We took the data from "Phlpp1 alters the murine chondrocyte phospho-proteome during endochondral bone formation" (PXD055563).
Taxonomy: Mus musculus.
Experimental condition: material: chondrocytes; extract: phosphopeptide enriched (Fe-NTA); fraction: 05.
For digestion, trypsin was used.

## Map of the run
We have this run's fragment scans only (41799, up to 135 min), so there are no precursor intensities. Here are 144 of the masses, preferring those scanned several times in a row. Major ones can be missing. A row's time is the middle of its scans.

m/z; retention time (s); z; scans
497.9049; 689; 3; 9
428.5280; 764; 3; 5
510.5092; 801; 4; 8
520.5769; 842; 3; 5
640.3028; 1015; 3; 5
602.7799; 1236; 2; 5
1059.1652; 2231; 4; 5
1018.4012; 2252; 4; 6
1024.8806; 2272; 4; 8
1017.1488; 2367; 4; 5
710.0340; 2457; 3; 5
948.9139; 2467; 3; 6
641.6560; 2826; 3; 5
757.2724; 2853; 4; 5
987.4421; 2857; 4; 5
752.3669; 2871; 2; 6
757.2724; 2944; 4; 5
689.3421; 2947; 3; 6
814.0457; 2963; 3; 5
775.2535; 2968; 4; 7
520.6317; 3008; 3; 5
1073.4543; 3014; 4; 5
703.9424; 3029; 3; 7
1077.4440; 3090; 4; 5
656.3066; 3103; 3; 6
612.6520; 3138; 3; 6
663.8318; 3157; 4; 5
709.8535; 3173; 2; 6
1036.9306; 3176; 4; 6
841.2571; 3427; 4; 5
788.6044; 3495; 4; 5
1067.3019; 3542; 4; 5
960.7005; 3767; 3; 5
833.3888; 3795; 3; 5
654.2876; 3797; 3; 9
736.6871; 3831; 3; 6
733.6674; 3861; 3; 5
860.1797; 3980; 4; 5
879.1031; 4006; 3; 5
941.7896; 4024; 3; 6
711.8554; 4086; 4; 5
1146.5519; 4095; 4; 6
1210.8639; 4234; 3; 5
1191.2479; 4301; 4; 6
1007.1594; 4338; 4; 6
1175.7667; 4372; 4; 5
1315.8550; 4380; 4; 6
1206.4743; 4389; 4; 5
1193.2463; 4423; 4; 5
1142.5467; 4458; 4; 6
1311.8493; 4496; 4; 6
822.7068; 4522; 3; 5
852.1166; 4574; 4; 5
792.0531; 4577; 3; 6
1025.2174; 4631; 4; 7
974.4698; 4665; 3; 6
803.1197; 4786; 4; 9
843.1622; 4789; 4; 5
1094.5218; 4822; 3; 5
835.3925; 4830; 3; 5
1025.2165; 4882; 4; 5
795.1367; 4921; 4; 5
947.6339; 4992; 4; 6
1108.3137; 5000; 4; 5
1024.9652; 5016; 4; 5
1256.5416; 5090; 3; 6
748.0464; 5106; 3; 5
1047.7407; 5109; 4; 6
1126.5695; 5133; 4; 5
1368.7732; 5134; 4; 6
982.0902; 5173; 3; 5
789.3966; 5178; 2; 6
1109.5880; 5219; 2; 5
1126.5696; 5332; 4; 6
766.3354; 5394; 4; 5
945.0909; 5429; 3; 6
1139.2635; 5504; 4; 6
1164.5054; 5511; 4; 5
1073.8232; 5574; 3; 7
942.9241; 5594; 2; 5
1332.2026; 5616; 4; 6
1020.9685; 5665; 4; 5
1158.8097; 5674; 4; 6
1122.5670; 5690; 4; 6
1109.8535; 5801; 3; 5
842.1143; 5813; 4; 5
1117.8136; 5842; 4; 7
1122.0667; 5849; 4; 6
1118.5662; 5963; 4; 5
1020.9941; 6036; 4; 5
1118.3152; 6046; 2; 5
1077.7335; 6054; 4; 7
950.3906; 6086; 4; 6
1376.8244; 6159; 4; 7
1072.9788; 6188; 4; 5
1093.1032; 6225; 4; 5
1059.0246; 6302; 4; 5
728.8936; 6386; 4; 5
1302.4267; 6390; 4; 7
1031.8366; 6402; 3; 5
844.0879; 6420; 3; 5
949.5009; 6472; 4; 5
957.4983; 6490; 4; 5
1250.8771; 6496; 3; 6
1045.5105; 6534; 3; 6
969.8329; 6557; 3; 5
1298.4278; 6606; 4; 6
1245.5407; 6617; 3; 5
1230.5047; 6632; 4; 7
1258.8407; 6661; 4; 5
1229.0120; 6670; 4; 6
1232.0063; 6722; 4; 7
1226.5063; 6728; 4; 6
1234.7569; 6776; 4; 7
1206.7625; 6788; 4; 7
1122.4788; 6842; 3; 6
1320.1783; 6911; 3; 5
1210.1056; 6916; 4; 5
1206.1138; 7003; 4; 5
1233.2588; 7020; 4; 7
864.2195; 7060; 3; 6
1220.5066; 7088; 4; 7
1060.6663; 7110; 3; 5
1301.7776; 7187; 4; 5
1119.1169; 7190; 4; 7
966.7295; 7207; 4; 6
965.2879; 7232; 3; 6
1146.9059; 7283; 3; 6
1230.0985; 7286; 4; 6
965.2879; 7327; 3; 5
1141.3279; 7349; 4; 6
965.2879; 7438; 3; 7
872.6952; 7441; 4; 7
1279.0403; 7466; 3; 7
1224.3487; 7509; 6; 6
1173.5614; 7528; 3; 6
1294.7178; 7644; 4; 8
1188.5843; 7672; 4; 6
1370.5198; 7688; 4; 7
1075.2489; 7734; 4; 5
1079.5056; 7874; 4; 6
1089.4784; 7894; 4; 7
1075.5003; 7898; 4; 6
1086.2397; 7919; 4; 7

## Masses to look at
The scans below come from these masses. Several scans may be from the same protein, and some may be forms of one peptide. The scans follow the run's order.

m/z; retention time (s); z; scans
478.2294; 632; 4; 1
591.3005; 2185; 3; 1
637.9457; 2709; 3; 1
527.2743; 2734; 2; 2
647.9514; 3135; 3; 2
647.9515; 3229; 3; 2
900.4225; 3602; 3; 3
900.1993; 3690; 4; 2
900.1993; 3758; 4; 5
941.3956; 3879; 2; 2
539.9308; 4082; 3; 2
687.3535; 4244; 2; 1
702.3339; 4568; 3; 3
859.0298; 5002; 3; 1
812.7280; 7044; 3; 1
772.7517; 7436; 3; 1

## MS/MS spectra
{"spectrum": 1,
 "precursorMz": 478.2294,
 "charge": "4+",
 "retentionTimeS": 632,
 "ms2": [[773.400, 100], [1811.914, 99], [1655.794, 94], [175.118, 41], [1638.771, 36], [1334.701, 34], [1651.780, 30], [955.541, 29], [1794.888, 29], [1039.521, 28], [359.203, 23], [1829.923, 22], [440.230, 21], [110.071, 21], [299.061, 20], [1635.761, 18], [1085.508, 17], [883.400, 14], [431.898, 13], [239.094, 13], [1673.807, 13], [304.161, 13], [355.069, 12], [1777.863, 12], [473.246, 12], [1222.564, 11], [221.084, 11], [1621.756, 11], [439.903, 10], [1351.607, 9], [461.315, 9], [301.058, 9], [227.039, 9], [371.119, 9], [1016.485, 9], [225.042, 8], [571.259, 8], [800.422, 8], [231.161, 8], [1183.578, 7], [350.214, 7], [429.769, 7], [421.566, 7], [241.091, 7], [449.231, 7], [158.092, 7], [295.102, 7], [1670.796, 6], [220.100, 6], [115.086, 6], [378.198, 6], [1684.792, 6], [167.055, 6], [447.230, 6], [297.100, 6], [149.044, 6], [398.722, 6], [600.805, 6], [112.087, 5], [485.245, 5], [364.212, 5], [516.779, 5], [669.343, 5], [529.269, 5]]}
Fragment matches: 110.071 [immonium H] | 112.087 [immonium R-NH3] | 158.092 [y1-NH3] | 175.118 [y1] | 231.161 [b1++] | 359.203 [y3] | 364.212 [b3++] | 378.198 [y7-H2O++] | 398.722 [b4-H3PO4++] | 461.315 [b1] | 473.246 [y4] | 669.343 [y6-NH3] | 773.400 [y7] | 1016.485 [y9] | 1039.521 [b6-H3PO4] | 1085.508 [y10-H3PO4] | 1183.578 [b8-H3PO4] | 1222.564 [y11-H3PO4] | 1351.607 [y12-H3PO4]
Possible identities:
1. [TMTpro]-REHS[Phospho]QDSGRNPSR, near certain

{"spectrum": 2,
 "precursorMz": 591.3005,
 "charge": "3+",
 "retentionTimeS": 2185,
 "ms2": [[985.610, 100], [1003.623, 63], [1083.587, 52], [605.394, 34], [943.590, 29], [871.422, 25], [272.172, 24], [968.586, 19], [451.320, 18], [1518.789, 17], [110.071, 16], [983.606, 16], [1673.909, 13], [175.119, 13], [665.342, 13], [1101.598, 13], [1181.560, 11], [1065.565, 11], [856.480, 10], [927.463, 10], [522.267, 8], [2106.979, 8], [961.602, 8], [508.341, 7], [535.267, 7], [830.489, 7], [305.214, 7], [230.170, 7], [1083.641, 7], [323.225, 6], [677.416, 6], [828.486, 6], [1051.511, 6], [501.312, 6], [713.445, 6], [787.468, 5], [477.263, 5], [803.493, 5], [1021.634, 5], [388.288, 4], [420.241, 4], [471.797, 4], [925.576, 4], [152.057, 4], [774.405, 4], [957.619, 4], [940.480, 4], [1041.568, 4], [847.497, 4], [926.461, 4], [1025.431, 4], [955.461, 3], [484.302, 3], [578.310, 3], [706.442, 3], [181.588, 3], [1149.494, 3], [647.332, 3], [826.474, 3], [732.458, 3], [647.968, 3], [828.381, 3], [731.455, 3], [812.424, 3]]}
Fragment matches: 110.071 [immonium H] | 305.214 [cleaved tag] | 451.320 [y1] | 477.263 [b2] | 508.341 [y2] | 535.267 [b8-H3PO4++] | 578.310 [b3] | 605.394 [y3] | 647.332 [b4-H2O] | 665.342 [b4] | 706.442 [y4] | 803.493 [y5] | 871.422 [b6-H3PO4] | 1149.494 [b8-H2O]
Possible identities:
1. [TMTpro]-GDTSHS[Phospho]PTPGK[TMTpro], near certain

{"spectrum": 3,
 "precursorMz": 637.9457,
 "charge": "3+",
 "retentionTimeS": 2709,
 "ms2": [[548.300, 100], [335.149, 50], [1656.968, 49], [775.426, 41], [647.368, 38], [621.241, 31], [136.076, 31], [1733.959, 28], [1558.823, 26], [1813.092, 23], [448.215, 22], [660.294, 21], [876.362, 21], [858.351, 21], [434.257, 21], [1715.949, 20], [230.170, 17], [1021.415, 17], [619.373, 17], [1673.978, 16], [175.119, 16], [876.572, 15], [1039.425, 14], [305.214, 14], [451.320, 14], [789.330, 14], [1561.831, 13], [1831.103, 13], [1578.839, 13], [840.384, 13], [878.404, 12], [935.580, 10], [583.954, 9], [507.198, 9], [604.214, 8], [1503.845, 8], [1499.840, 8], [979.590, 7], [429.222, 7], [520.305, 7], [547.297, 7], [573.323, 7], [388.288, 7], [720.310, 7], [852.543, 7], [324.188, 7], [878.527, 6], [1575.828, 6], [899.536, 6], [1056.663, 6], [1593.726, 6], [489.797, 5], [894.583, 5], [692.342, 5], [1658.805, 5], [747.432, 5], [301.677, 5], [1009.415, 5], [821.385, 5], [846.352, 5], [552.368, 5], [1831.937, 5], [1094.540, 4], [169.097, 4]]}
Fragment matches: 136.076 [immonium Y] | 175.119 [y1] | 305.214 [cleaved tag] | 335.149 [y2] | 434.257 [b1] | 507.198 [y4] | 520.305 [a2] | 548.300 [b2] | 604.214 [y5-NH3] | 619.373 [a3] | 621.241 [y5] | 647.368 [b3] | 720.310 [y6] | 747.432 [a4] | 775.426 [b4] | 789.330 [y7-H3PO4] | 876.362 [y8-H3PO4] | 1039.425 [y9-H3PO4] | 1094.540 [b7-H3PO4]
Possible identities:
1. [TMTpro]-ENVQYSS[Phospho]VNGDC[Carbamidomethyl]R, toss-up
2. [TMTpro]-ENVQYS[Phospho]SVNGDC[Carbamidomethyl]R, toss-up

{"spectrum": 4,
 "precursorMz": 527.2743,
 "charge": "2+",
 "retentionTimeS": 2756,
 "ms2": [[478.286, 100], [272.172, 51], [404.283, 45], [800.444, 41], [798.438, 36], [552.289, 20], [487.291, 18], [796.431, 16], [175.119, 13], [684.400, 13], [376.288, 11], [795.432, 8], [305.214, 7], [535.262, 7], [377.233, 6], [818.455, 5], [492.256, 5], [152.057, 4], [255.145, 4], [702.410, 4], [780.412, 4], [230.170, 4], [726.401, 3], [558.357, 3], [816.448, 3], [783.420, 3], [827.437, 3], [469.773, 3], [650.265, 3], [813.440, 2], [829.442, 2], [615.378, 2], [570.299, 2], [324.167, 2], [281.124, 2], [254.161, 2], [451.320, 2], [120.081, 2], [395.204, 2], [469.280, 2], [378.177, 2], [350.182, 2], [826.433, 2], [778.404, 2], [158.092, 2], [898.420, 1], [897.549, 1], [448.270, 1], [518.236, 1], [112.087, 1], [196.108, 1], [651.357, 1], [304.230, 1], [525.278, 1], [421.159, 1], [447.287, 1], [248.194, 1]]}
Fragment matches: 112.087 [immonium R-NH3] | 158.092 [y1-NH3] | 175.119 [y1] | 254.161 [y2-H2O] | 255.145 [y2-NH3] | 272.172 [y2] | 305.214 [cleaved tag] | 376.288 [a1] | 404.283 [b1] | 421.159 [y3-H2O] | 478.286 [precursor-H3PO4++] | 552.289 [y6-H3PO4] | 558.357 [b3] | 615.378 [b4] | 650.265 [y6] | 684.400 [b5-H3PO4]
Possible identities:
1. [TMTpro]-VPGGS[Phospho]PR, near certain

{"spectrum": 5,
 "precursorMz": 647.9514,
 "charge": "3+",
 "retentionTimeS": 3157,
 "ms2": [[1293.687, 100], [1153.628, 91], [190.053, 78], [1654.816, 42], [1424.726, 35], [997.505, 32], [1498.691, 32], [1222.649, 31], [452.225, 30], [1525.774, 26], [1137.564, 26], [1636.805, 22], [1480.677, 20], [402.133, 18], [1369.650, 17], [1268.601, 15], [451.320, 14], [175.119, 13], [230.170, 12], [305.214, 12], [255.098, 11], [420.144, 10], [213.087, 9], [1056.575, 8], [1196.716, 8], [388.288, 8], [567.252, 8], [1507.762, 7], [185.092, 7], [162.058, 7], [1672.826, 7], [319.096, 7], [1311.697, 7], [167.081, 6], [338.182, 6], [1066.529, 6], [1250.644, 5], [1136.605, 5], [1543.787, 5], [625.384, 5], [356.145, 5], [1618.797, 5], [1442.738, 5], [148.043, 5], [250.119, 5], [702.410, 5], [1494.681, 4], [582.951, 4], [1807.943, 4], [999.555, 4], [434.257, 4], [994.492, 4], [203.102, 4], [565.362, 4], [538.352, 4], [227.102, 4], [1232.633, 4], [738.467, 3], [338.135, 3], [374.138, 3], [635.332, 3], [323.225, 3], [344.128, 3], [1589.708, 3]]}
Fragment matches: 162.058 [a1] | 175.119 [y1] | 190.053 [b1] | 255.098 [b2-CH4SO] | 305.214 [cleaved tag] | 319.096 [b2] | 338.182 [y2] | 356.145 [b3-CH4SO] | 402.133 [b3-H2O] | 420.144 [b3] | 452.225 [y3] | 567.252 [y4] | 702.410 [PGK[TMTpro]D internal] | 999.555 [y5] | 1056.575 [y6] | 1136.605 [y7-NH3] | 1153.628 [y7] | 1222.649 [y8-H3PO4] | 1293.687 [y9-H3PO4] | 1424.726 [y10-H3PO4] | 1525.774 [y11-H3PO4] | 1654.816 [y12-H3PO4]
Possible identities:
1. [Acetyl]-M[Oxidation]ETMAS[Phospho]PGK[TMTpro]DNYR, near certain

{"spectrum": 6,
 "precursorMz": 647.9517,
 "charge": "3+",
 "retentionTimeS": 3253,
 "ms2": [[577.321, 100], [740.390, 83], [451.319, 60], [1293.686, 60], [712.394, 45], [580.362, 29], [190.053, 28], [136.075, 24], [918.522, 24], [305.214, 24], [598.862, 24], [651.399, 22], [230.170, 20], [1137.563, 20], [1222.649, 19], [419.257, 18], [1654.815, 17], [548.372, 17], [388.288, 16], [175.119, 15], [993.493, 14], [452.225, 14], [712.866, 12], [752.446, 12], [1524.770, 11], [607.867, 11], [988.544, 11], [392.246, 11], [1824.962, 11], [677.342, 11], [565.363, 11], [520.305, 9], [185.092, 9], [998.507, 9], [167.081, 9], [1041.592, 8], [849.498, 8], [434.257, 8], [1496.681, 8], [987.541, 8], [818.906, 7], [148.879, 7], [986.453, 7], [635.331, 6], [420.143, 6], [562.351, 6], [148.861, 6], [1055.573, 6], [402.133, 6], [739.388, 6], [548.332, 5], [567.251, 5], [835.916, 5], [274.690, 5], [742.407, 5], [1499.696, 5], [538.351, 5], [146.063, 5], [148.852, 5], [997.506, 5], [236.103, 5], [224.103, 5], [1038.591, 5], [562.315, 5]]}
Same precursor as scan 5, but 2 min later. The peaks in common include that scan's b1, b3, y1, y3 and y4.
Fragment matches: 136.075 [immonium Y] | 175.119 [y1] | 190.053 [b1] | 305.214 [cleaved tag] | 402.133 [b3-H2O] | 420.143 [b3] | 452.225 [y3] | 567.251 [y4] | 577.321 [y7++] | 712.866 [y10-H3PO4++] | 1222.649 [y8-H3PO4] | 1293.686 [y9-H3PO4] | 1654.815 [y12-H3PO4]
Possible identities:
1. [Acetyl]-M[Oxidation]ETMAS[Phospho]PGK[TMTpro]DNYR, near certain

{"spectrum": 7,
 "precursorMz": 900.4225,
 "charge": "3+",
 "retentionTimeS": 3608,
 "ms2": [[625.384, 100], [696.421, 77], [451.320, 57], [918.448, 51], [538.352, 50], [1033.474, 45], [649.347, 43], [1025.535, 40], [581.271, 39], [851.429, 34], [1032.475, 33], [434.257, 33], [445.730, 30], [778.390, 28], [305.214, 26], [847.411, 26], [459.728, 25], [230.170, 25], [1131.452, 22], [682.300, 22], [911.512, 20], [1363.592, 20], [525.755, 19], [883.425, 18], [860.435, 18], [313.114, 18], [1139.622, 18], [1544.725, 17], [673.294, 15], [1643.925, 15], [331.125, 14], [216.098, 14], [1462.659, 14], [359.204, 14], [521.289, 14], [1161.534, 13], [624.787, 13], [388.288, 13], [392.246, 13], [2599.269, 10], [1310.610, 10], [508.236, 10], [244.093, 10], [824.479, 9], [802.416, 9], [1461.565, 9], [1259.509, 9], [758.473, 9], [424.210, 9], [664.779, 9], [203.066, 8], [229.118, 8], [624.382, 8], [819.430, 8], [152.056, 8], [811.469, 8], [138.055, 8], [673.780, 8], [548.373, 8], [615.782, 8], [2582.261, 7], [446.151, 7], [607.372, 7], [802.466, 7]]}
Fragment matches: 203.066 [SD internal] | 216.098 [SQ internal] | 229.118 [ID internal] | 244.093 [DQ internal] | 305.214 [cleaved tag] | 313.114 [DQS-H2O internal] | 331.125 [DQS internal] | 434.257 [b1] | 446.151 [DQSD internal] | 451.320 [y1] | 521.289 [b2] | 538.352 [y2] | 607.372 [y3-H2O] | 625.384 [y3] | 649.347 [b3] | 696.421 [y4] | 778.390 [b4] | 824.479 [y5] | 847.411 [b5-H3PO4] | 911.512 [y6] | 918.448 [b6-H3PO4] | 1033.474 [b7-H3PO4] | 1131.452 [b7] | 1139.622 [y8] | 1161.534 [b8-H3PO4] | 1259.509 [b8] | 1363.592 [b10-H3PO4] | 1461.565 [b10] | 1462.659 [b11-H3PO4]
Possible identities:
1. [TMTpro]-ESQES[Phospho]ADQSDVIDSQASSK[TMTpro], near certain

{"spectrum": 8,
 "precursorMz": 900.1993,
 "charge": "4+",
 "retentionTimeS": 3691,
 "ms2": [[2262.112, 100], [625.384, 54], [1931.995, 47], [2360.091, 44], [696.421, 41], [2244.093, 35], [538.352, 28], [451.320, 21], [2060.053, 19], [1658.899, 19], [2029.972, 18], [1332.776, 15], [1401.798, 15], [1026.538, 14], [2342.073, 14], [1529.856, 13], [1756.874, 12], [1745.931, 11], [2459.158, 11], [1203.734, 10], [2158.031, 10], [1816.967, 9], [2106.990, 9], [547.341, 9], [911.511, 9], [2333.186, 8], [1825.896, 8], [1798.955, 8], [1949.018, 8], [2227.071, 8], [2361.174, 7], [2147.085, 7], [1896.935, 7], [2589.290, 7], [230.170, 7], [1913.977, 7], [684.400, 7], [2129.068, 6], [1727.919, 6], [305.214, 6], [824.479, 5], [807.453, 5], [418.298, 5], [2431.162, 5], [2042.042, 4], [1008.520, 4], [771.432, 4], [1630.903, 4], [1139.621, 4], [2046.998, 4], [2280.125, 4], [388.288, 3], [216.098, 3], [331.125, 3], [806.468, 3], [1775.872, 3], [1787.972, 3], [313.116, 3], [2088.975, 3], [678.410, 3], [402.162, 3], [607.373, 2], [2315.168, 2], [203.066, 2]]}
Compared with scan 7, this peptide measures about 898.52 Da heavier. The peaks in common include that scan's y1, y2, y3, y4, y5, y6 and y8. Shifted by that mass: scan 7's b1 to 1332.776 (b6 here), b7 to 2029.972 (b12 here), b8 to 2158.031 (b13 here), b10 to 2360.091 (b15 here).
Fragment matches: 203.066 [SD internal] | 216.098 [QS internal] | 305.214 [cleaved tag] | 313.116 [DQS-H2O internal] | 331.125 [DQS internal] | 402.162 [SADQ internal] | 418.298 [b1] | 451.320 [y1] | 538.352 [y2] | 547.341 [b2] | 607.373 [y3-H2O] | 625.384 [y3] | 678.410 [y4-H2O] | 684.400 [b3] | 696.421 [y4] | 771.432 [b4] | 806.468 [y5-H2O] | 807.453 [y5-NH3] | 824.479 [y5] | 911.511 [y6] | 1008.520 [y7-H2O] | 1026.538 [y7] | 1139.621 [y8] | 1203.734 [b5] | 1332.776 [b6] | 1401.798 [b7-H3PO4] | 1529.856 [b8-H3PO4] | 1658.899 [b9-H3PO4] | 1745.931 [b10-H3PO4] | 1756.874 [b9] | 1816.967 [b11-H3PO4] | 1825.896 [b10-H2O] | 1896.935 [b11-H2O] | 1931.995 [b12-H3PO4] | 2029.972 [b12] | 2060.053 [b13-H3PO4] | 2147.085 [b14-H3PO4] | 2158.031 [b13] | 2262.112 [b15-H3PO4] | 2342.073 [b15-H2O] | 2360.091 [b15] | 2361.174 [b16-H3PO4] | 2431.162 [a16] | 2459.158 [b16] | 2589.290 [b18-H3PO4]
Possible identities:
1. [TMTpro]-LEHSK[TMTpro]ES[Phospho]QESADQSDVIDSQASSK[TMTpro], near certain

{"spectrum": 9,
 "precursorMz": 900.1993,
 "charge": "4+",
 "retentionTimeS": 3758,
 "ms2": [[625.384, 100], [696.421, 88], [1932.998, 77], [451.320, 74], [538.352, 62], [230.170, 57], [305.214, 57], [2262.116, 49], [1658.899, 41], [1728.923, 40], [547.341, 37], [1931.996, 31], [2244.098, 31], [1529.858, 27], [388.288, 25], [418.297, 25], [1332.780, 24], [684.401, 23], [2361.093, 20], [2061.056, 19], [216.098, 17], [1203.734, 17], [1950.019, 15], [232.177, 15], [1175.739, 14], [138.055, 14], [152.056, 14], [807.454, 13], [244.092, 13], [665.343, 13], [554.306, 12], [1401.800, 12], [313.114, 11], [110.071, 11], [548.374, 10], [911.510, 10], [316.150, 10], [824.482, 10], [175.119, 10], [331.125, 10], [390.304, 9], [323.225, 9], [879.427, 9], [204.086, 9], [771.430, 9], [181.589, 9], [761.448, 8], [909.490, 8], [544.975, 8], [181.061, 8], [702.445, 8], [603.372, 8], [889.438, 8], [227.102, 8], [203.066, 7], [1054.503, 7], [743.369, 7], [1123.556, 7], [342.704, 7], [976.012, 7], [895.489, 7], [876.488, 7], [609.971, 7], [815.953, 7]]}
Same precursor as scan 8. Recurring here: scan 8's b5, b6, y1, y2, y3, y4, y5 and y6.
Fragment matches: 110.071 [immonium H] | 203.066 [SD internal] | 216.098 [QS internal] | 244.092 [DQ internal] | 305.214 [cleaved tag] | 313.114 [DQS-H2O internal] | 316.150 [IDS internal] | 331.125 [DQS internal] | 342.704 [b3++] | 390.304 [a1] | 418.297 [b1] | 451.320 [y1] | 538.352 [y2] | 547.341 [b2] | 625.384 [y3] | 684.401 [b3] | 696.421 [y4] | 771.430 [b4] | 807.454 [y5-NH3] | 824.482 [y5] | 911.510 [y6] | 1175.739 [a5] | 1203.734 [b5] | 1332.780 [b6] | 1401.800 [b7-H3PO4] | 1529.858 [b8-H3PO4] | 1658.899 [b9-H3PO4] | 1931.996 [b12-H3PO4] | 2262.116 [b15-H3PO4]
Possible identities:
1. [TMTpro]-LEHSK[TMTpro]ES[Phospho]QESADQSDVIDSQASSK[TMTpro], likely
2. [TMTpro]-LEHSK[TMTpro]ESQES[Phospho]ADQSDVIDSQASSK[TMTpro], long shot
3. [TMTpro]-LEHSK[TMTpro]ESQESADQS[Phospho]DVIDSQASSK[TMTpro], long shot

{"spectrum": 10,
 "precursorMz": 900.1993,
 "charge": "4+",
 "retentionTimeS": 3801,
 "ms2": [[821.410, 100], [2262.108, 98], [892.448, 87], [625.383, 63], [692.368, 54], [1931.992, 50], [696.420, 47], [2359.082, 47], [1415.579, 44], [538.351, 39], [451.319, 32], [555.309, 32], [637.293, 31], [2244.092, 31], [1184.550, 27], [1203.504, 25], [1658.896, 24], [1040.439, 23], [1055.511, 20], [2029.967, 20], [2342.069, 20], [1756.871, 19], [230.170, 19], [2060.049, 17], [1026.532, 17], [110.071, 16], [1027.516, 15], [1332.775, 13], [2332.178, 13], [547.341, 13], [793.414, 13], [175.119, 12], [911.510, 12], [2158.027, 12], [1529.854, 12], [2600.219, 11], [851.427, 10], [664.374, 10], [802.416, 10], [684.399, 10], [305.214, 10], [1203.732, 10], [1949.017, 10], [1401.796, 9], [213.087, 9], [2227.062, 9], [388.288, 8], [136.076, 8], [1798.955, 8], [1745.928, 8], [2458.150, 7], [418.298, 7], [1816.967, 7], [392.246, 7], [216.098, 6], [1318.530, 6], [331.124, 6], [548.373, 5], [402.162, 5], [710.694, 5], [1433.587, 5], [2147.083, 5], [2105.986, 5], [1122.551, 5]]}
Same precursor as scan 8, but 2 min later. The peaks in common include that scan's b12, b13, y1, y2, y3, y4, y6 and y7.
Fragment matches: 110.071 [immonium H] | 216.098 [QS internal] | 305.214 [cleaved tag] | 331.124 [DQS internal] | 402.162 [SADQ internal] | 418.298 [b1] | 451.319 [y1] | 538.351 [y2] | 547.341 [b2] | 625.383 [y3] | 684.399 [b3] | 696.420 [y4] | 911.510 [y6] | 1026.532 [y7] | 1203.732 [b5] | 1332.775 [b6] | 1401.796 [b7-H3PO4] | 1529.854 [b8-H3PO4] | 1658.896 [b9-H3PO4] | 1745.928 [b10-H3PO4] | 1756.871 [b9] | 1816.967 [b11-H3PO4] | 1931.992 [b12-H3PO4] | 2029.967 [b12] | 2060.049 [b13-H3PO4] | 2147.083 [b14-H3PO4] | 2158.027 [b13] | 2227.062 [b14-H2O] | 2262.108 [b15-H3PO4] | 2342.069 [b15-H2O]
Possible identities:
1. [TMTpro]-LEHSK[TMTpro]ES[Phospho]QESADQSDVIDSQASSK[TMTpro], very likely
2. [TMTpro]-LEHSK[TMTpro]ESQES[Phospho]ADQSDVIDSQASSK[TMTpro], long shot

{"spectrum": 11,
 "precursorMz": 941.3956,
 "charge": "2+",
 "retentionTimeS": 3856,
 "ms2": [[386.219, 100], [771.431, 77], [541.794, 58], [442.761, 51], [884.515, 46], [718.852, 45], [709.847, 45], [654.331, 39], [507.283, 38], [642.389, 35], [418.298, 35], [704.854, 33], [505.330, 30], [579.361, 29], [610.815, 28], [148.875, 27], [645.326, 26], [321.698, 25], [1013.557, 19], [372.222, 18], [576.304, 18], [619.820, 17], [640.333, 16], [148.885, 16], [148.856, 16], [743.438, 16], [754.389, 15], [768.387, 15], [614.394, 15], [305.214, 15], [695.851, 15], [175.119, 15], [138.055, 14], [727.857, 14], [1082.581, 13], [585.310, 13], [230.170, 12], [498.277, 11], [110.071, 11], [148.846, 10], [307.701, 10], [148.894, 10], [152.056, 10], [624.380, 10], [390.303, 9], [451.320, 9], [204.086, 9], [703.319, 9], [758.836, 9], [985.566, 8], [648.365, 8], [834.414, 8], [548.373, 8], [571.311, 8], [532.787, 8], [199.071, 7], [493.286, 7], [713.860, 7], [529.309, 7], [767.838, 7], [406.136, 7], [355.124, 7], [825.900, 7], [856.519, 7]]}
Fragment matches: 110.071 [immonium H] | 305.214 [cleaved tag] | 390.303 [a1] | 418.298 [b1] | 498.277 [b6-H2O++] | 505.330 [b2] | 507.283 [b6++] | 541.794 [b7-H3PO4++] | 585.310 [b8-H3PO4++] | 614.394 [a3] | 624.380 [b3-H2O] | 642.389 [b3] | 743.438 [a4] | 771.431 [b4] | 856.519 [a5] | 884.515 [b5] | 985.566 [a6] | 1013.557 [b6] | 1082.581 [b7-H3PO4]
Possible identities:
1. [TMTpro]-ISHELES[Phospho]SSS[Phospho]EVN, toss-up
2. [TMTpro]-ISHELES[Phospho]SS[Phospho]SEVN, long shot

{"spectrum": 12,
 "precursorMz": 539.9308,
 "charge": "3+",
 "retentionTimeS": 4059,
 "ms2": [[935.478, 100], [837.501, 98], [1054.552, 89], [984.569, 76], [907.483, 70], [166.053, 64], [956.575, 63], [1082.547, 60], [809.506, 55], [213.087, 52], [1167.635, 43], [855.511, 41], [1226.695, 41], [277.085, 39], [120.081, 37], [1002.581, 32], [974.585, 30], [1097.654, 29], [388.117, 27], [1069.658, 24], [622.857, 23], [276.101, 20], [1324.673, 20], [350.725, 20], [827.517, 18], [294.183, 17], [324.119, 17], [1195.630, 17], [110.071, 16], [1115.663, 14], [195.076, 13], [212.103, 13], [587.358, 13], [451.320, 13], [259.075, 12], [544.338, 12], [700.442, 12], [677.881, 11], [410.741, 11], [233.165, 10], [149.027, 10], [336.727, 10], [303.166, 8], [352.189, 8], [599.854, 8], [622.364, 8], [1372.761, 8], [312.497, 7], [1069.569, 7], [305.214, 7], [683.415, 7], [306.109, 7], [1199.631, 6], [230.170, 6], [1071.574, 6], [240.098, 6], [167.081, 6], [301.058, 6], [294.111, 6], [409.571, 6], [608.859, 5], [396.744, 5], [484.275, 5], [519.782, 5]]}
Fragment matches: 110.071 [immonium H] | 120.081 [immonium F] | 166.053 [y1] | 276.101 [y2-H2O] | 277.085 [y2-NH3] | 294.111 [y2] | 294.183 [b3-H3PO4++] | 305.214 [cleaved tag] | 350.725 [b4-H3PO4++] | 587.358 [b3-H3PO4] | 677.881 [b9-H3PO4++] | 700.442 [b4-H3PO4] | 837.501 [b5-H3PO4] | 907.483 [a5] | 935.478 [b5] | 984.569 [b6-H3PO4] | 1054.552 [a6] | 1082.547 [b6] | 1097.654 [b7-H3PO4] | 1167.635 [a7] | 1195.630 [b7] | 1226.695 [b8-H3PO4] | 1324.673 [b8]
Possible identities:
1. [TMTpro]-RGS[Phospho]LHFIEQM[Oxidation], near certain

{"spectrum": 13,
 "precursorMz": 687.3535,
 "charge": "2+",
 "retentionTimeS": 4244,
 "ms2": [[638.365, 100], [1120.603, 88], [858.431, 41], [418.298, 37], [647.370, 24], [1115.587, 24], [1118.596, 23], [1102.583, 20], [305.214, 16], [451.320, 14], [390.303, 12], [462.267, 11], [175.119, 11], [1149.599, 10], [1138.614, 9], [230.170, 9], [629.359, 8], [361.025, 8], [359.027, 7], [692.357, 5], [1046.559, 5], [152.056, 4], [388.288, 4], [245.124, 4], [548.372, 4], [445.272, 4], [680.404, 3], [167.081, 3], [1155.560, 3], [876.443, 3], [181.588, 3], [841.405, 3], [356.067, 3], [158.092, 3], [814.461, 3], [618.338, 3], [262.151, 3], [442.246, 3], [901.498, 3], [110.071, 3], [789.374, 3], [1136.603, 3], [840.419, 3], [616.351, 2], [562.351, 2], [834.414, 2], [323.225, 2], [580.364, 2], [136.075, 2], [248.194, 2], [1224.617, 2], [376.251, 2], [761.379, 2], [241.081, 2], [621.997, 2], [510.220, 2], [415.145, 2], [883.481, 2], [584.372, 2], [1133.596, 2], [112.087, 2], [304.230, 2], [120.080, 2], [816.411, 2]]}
Fragment matches: 112.087 [immonium R-NH3] | 158.092 [y1-NH3] | 175.119 [y1] | 245.124 [y2-NH3] | 262.151 [y2] | 305.214 [cleaved tag] | 390.303 [a1] | 418.298 [b1] | 462.267 [y4] | 584.372 [b3-H3PO4] | 638.365 [precursor-H3PO4++] | 692.357 [y6] | 761.379 [y7-H3PO4] | 814.461 [b5-H3PO4] | 858.431 [y8-H3PO4] | 901.498 [b6-H3PO4]
Possible identities:
1. [TMTpro]-LPS[Phospho]TESLSR, near certain

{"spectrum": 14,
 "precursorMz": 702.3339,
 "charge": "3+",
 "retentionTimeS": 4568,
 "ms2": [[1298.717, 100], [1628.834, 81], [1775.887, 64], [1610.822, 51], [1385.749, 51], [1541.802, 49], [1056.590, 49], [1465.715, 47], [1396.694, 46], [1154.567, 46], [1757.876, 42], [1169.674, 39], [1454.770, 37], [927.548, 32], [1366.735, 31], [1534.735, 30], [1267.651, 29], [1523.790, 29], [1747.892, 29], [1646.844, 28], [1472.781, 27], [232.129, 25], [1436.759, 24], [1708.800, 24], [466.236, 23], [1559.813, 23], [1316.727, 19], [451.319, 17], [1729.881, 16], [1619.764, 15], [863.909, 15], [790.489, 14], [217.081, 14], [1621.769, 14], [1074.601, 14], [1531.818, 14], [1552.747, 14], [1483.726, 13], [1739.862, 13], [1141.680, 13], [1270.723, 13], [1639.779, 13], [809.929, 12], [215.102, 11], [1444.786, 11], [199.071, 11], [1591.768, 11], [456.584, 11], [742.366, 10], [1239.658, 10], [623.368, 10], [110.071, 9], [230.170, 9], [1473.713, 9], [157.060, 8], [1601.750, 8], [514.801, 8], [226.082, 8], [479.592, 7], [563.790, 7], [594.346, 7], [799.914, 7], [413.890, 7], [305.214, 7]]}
Fragment matches: 110.071 [immonium H] | 199.071 [ES-H2O internal] | 215.102 [y2-NH3] | 217.081 [ES internal] | 232.129 [y2] | 305.214 [cleaved tag] | 742.366 [b9++] | 790.489 [b4-H3PO4] | 863.909 [b12-H2O++] | 927.548 [b5-H3PO4] | 1056.590 [b6-H3PO4] | 1154.567 [b6] | 1169.674 [b7-H3PO4] | 1239.658 [a7] | 1267.651 [b7] | 1298.717 [b8-H3PO4] | 1385.749 [b9-H3PO4] | 1396.694 [b8] | 1465.715 [b9-H2O] | 1472.781 [b10-H3PO4] | 1483.726 [b9] | 1552.747 [b10-H2O] | 1559.813 [b11-H3PO4] | 1639.779 [b11-H2O] | 1646.844 [b12-H3PO4] | 1775.887 [b13-H3PO4]
Possible identities:
1. [TMTpro]-FRIS[Phospho]HELESSSSEVN, near certain

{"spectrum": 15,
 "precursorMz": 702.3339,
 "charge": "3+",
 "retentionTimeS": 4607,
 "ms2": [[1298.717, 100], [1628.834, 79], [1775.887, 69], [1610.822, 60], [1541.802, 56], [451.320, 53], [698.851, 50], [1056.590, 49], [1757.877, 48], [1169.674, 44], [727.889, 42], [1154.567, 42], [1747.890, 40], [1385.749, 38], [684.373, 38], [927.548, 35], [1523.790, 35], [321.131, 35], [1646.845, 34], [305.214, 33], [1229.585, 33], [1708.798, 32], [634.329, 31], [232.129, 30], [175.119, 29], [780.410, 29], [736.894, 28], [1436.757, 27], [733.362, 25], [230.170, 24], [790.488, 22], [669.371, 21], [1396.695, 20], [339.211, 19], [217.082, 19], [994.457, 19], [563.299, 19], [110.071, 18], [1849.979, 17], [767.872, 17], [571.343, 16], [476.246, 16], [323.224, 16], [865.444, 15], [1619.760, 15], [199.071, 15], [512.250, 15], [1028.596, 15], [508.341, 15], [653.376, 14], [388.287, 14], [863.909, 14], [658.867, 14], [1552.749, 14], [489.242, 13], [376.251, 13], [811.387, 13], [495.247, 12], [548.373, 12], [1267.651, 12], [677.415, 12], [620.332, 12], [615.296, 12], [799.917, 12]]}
Same precursor as scan 14. Recurring here: that scan's b6, b7, b8 and y2.
Fragment matches: 110.071 [immonium H] | 232.129 [y2] | 305.214 [cleaved tag] | 634.329 [b7++] | 698.851 [b8++] | 733.362 [b9-H2O++] | 736.894 [b10-H3PO4++] | 780.410 [b11-H3PO4++] | 790.488 [b4-H3PO4] | 863.909 [b12-H2O++] | 927.548 [b5-H3PO4] | 1056.590 [b6-H3PO4] | 1154.567 [b6] | 1169.674 [b7-H3PO4] | 1267.651 [b7] | 1298.717 [b8-H3PO4] | 1385.749 [b9-H3PO4] | 1396.695 [b8] | 1552.749 [b10-H2O] | 1646.845 [b12-H3PO4] | 1775.887 [b13-H3PO4]
Possible identities:
1. [TMTpro]-FRIS[Phospho]HELESSSSEVN, near certain

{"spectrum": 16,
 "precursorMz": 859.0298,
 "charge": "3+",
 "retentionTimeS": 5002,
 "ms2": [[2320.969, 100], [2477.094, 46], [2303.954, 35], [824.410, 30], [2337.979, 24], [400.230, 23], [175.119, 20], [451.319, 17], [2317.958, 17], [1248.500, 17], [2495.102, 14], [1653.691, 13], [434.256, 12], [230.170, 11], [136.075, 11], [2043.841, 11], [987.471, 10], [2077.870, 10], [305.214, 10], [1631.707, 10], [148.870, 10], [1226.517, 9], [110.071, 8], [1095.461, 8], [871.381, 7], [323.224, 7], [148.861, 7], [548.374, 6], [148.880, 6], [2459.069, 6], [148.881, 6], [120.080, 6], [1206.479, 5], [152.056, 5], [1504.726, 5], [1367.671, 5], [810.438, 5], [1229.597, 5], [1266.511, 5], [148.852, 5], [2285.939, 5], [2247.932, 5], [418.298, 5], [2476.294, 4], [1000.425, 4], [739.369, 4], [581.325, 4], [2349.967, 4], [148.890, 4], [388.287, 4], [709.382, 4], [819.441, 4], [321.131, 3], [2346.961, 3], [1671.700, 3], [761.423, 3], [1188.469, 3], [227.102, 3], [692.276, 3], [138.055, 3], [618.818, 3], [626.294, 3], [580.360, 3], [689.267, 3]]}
Fragment matches: 120.080 [immonium F] | 136.075 [immonium Y] | 175.119 [y1] | 305.214 [cleaved tag] | 400.230 [y3] | 824.410 [b4] | 1653.691 [y14-H3PO4] | 2077.870 [b15-H3PO4]
Possible identities:
1. [TMTpro]-DFQEY[Phospho]VEPGEDFPAS[Phospho]PQR, toss-up

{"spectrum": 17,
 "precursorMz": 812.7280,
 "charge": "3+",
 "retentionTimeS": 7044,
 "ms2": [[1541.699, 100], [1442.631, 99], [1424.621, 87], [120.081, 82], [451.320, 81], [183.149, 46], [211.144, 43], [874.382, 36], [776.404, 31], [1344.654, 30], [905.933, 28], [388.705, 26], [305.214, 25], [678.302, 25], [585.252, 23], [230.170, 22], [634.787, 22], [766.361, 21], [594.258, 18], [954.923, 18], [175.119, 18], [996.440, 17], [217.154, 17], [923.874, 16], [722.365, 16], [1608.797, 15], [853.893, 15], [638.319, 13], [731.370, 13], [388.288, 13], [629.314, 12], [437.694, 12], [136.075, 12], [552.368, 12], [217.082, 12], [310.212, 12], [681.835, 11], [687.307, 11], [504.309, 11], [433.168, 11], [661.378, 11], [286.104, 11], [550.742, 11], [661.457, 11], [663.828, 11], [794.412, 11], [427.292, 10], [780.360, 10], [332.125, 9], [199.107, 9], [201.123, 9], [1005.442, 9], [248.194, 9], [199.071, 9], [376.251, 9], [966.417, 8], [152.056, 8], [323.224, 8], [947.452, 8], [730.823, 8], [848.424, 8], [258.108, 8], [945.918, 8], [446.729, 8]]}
Fragment matches: 120.081 [immonium F] | 183.149 [PI-CO internal] | 199.071 [ES-H2O internal] | 199.107 [TP internal] | 211.144 [PI internal] | 217.082 [ES internal] | 217.154 [y2] | 305.214 [cleaved tag] | 310.212 [PIV internal] | 388.705 [b4-H3PO4++] | 427.292 [y4] | 437.694 [b4++] | 550.742 [b6++] | 585.252 [b7-H2O++] | 594.258 [b7++] | 634.787 [b8-H2O++] | 638.319 [b9-H3PO4++] | 661.378 [b3-H3PO4] | 678.302 [b9-H2O++] | 681.835 [b10-H3PO4++] | 687.307 [b9++] | 730.823 [b10++] | 776.404 [b4-H3PO4] | 780.360 [b11++] | 848.424 [b13-H3PO4++] | 853.893 [b12++] | 874.382 [b4] | 905.933 [b14-H3PO4++] | 945.918 [b14-H2O++] | 954.923 [b14++] | 996.440 [b15-H2O++] | 1005.442 [b15++] | 1442.631 [b10-H2O] | 1541.699 [b11-H2O] | 1608.797 [b12-H3PO4]
Possible identities:
1. [TMTpro]-RMS[Phospho]DPESVSSVFSDTPIVV, near certain

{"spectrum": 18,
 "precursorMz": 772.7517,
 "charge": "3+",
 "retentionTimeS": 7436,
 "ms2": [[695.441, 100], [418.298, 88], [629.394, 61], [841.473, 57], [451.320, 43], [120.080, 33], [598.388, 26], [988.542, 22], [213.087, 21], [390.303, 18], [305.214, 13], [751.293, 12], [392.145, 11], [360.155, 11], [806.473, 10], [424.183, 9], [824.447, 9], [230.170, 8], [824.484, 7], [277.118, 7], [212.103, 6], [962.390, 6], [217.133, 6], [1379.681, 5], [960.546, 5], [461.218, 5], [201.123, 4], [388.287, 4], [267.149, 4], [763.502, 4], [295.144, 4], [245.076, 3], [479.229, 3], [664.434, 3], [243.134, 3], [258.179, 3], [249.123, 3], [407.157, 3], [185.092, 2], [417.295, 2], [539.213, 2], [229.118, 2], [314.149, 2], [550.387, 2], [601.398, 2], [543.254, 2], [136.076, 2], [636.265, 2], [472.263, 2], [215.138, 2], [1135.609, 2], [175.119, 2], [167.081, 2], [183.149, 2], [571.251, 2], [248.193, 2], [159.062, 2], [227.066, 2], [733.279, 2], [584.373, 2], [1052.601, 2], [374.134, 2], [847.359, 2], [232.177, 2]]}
Fragment matches: 120.080 [immonium F] | 185.092 [PD-CO internal] | 201.123 [DL-CO internal] | 212.103 [PN internal] | 213.087 [PD internal] | 215.138 [LE-CO internal] | 227.066 [ED-H2O internal] | 229.118 [DL internal] | 243.134 [LE internal] | 245.076 [ED internal] | 249.123 [FE-CO internal] | 267.149 [FF-CO internal] | 277.118 [FE internal] | 295.144 [FF internal] | 305.214 [cleaved tag] | 360.155 [PDF internal] | 374.134 [FED-H2O internal] | 390.303 [a1] | 392.145 [FED internal] | 418.298 [b1] | 424.183 [FFE internal] | 451.320 [y1] | 539.213 [DFFE internal] | 571.251 [PNPDF internal] | 598.388 [y2] | 601.398 [a3] | 629.394 [b3] | 636.265 [PDFFE internal] | 695.441 [y3] | 751.293 [PDFFED internal] | 806.473 [y4-H2O] | 824.447 [b5-NH3] | 824.484 [y4] | 841.473 [b5] | 960.546 [a6] | 988.542 [b6] | 1052.601 [y6] | 1135.609 [b7] | 1379.681 [b9]
Possible identities:
1. [TMTpro]-IPNPDFFEDLEPFK[TMTpro], near certain

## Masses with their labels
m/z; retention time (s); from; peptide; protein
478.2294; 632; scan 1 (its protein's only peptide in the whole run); [TMTpro]-REHS[Phospho]QDSGRNPSR; Mmtag2 (rests on one peptide)
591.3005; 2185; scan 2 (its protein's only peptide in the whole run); [TMTpro]-GDTSHS[Phospho]PTPGK[TMTpro]; Cttnbp2nl (rests on one peptide)
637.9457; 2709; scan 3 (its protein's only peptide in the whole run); [TMTpro]-ENVQYSS[Phospho]VNGDC[Carbamidomethyl]R (site uncertain); Pvr (rests on one peptide)
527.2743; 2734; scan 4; [TMTpro]-VPGGS[Phospho]PR; Dync1li1
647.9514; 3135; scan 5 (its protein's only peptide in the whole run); [Acetyl]-M[Oxidation]ETMAS[Phospho]PGK[TMTpro]DNYR; Kpna6 (rests on one peptide)
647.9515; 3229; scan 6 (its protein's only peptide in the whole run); [Acetyl]-M[Oxidation]ETMAS[Phospho]PGK[TMTpro]DNYR; Kpna6 (rests on one peptide)
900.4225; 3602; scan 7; [TMTpro]-ESQES[Phospho]ADQSDVIDSQASSK[TMTpro]; Spp1
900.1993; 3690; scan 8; [TMTpro]-LEHSK[TMTpro]ES[Phospho]QESADQSDVIDSQASSK[TMTpro]; Spp1
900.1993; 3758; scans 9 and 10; [TMTpro]-LEHSK[TMTpro]ES[Phospho]QESADQSDVIDSQASSK[TMTpro] (site uncertain); Spp1
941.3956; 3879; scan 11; [TMTpro]-ISHELES[Phospho]SSS[Phospho]EVN (site uncertain); Spp1
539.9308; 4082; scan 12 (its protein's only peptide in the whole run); [TMTpro]-RGS[Phospho]LHFIEQM[Oxidation]; Adgrg2 (rests on one peptide)
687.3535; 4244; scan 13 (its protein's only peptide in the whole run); [TMTpro]-LPS[Phospho]TESLSR; Efs (rests on one peptide)
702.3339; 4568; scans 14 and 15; [TMTpro]-FRIS[Phospho]HELESSSSEVN; Spp1
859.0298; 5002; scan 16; [TMTpro]-DFQEY[Phospho]VEPGEDFPAS[Phospho]PQR (uncertain); Dync1li1, if the peptide is right
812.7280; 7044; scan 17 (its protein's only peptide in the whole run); [TMTpro]-RMS[Phospho]DPESVSSVFSDTPIVV; Amigo1 (rests on one peptide)
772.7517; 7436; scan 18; [TMTpro]-IPNPDFFEDLEPFK[TMTpro]; Canx

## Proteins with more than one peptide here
- Scans 7, 8, 9, 10, 11, 14 and 15: 4 peptides of Osteopontin (Spp1, P10923). These scans cover residues 225-248 and 280-294 of its 294 residues.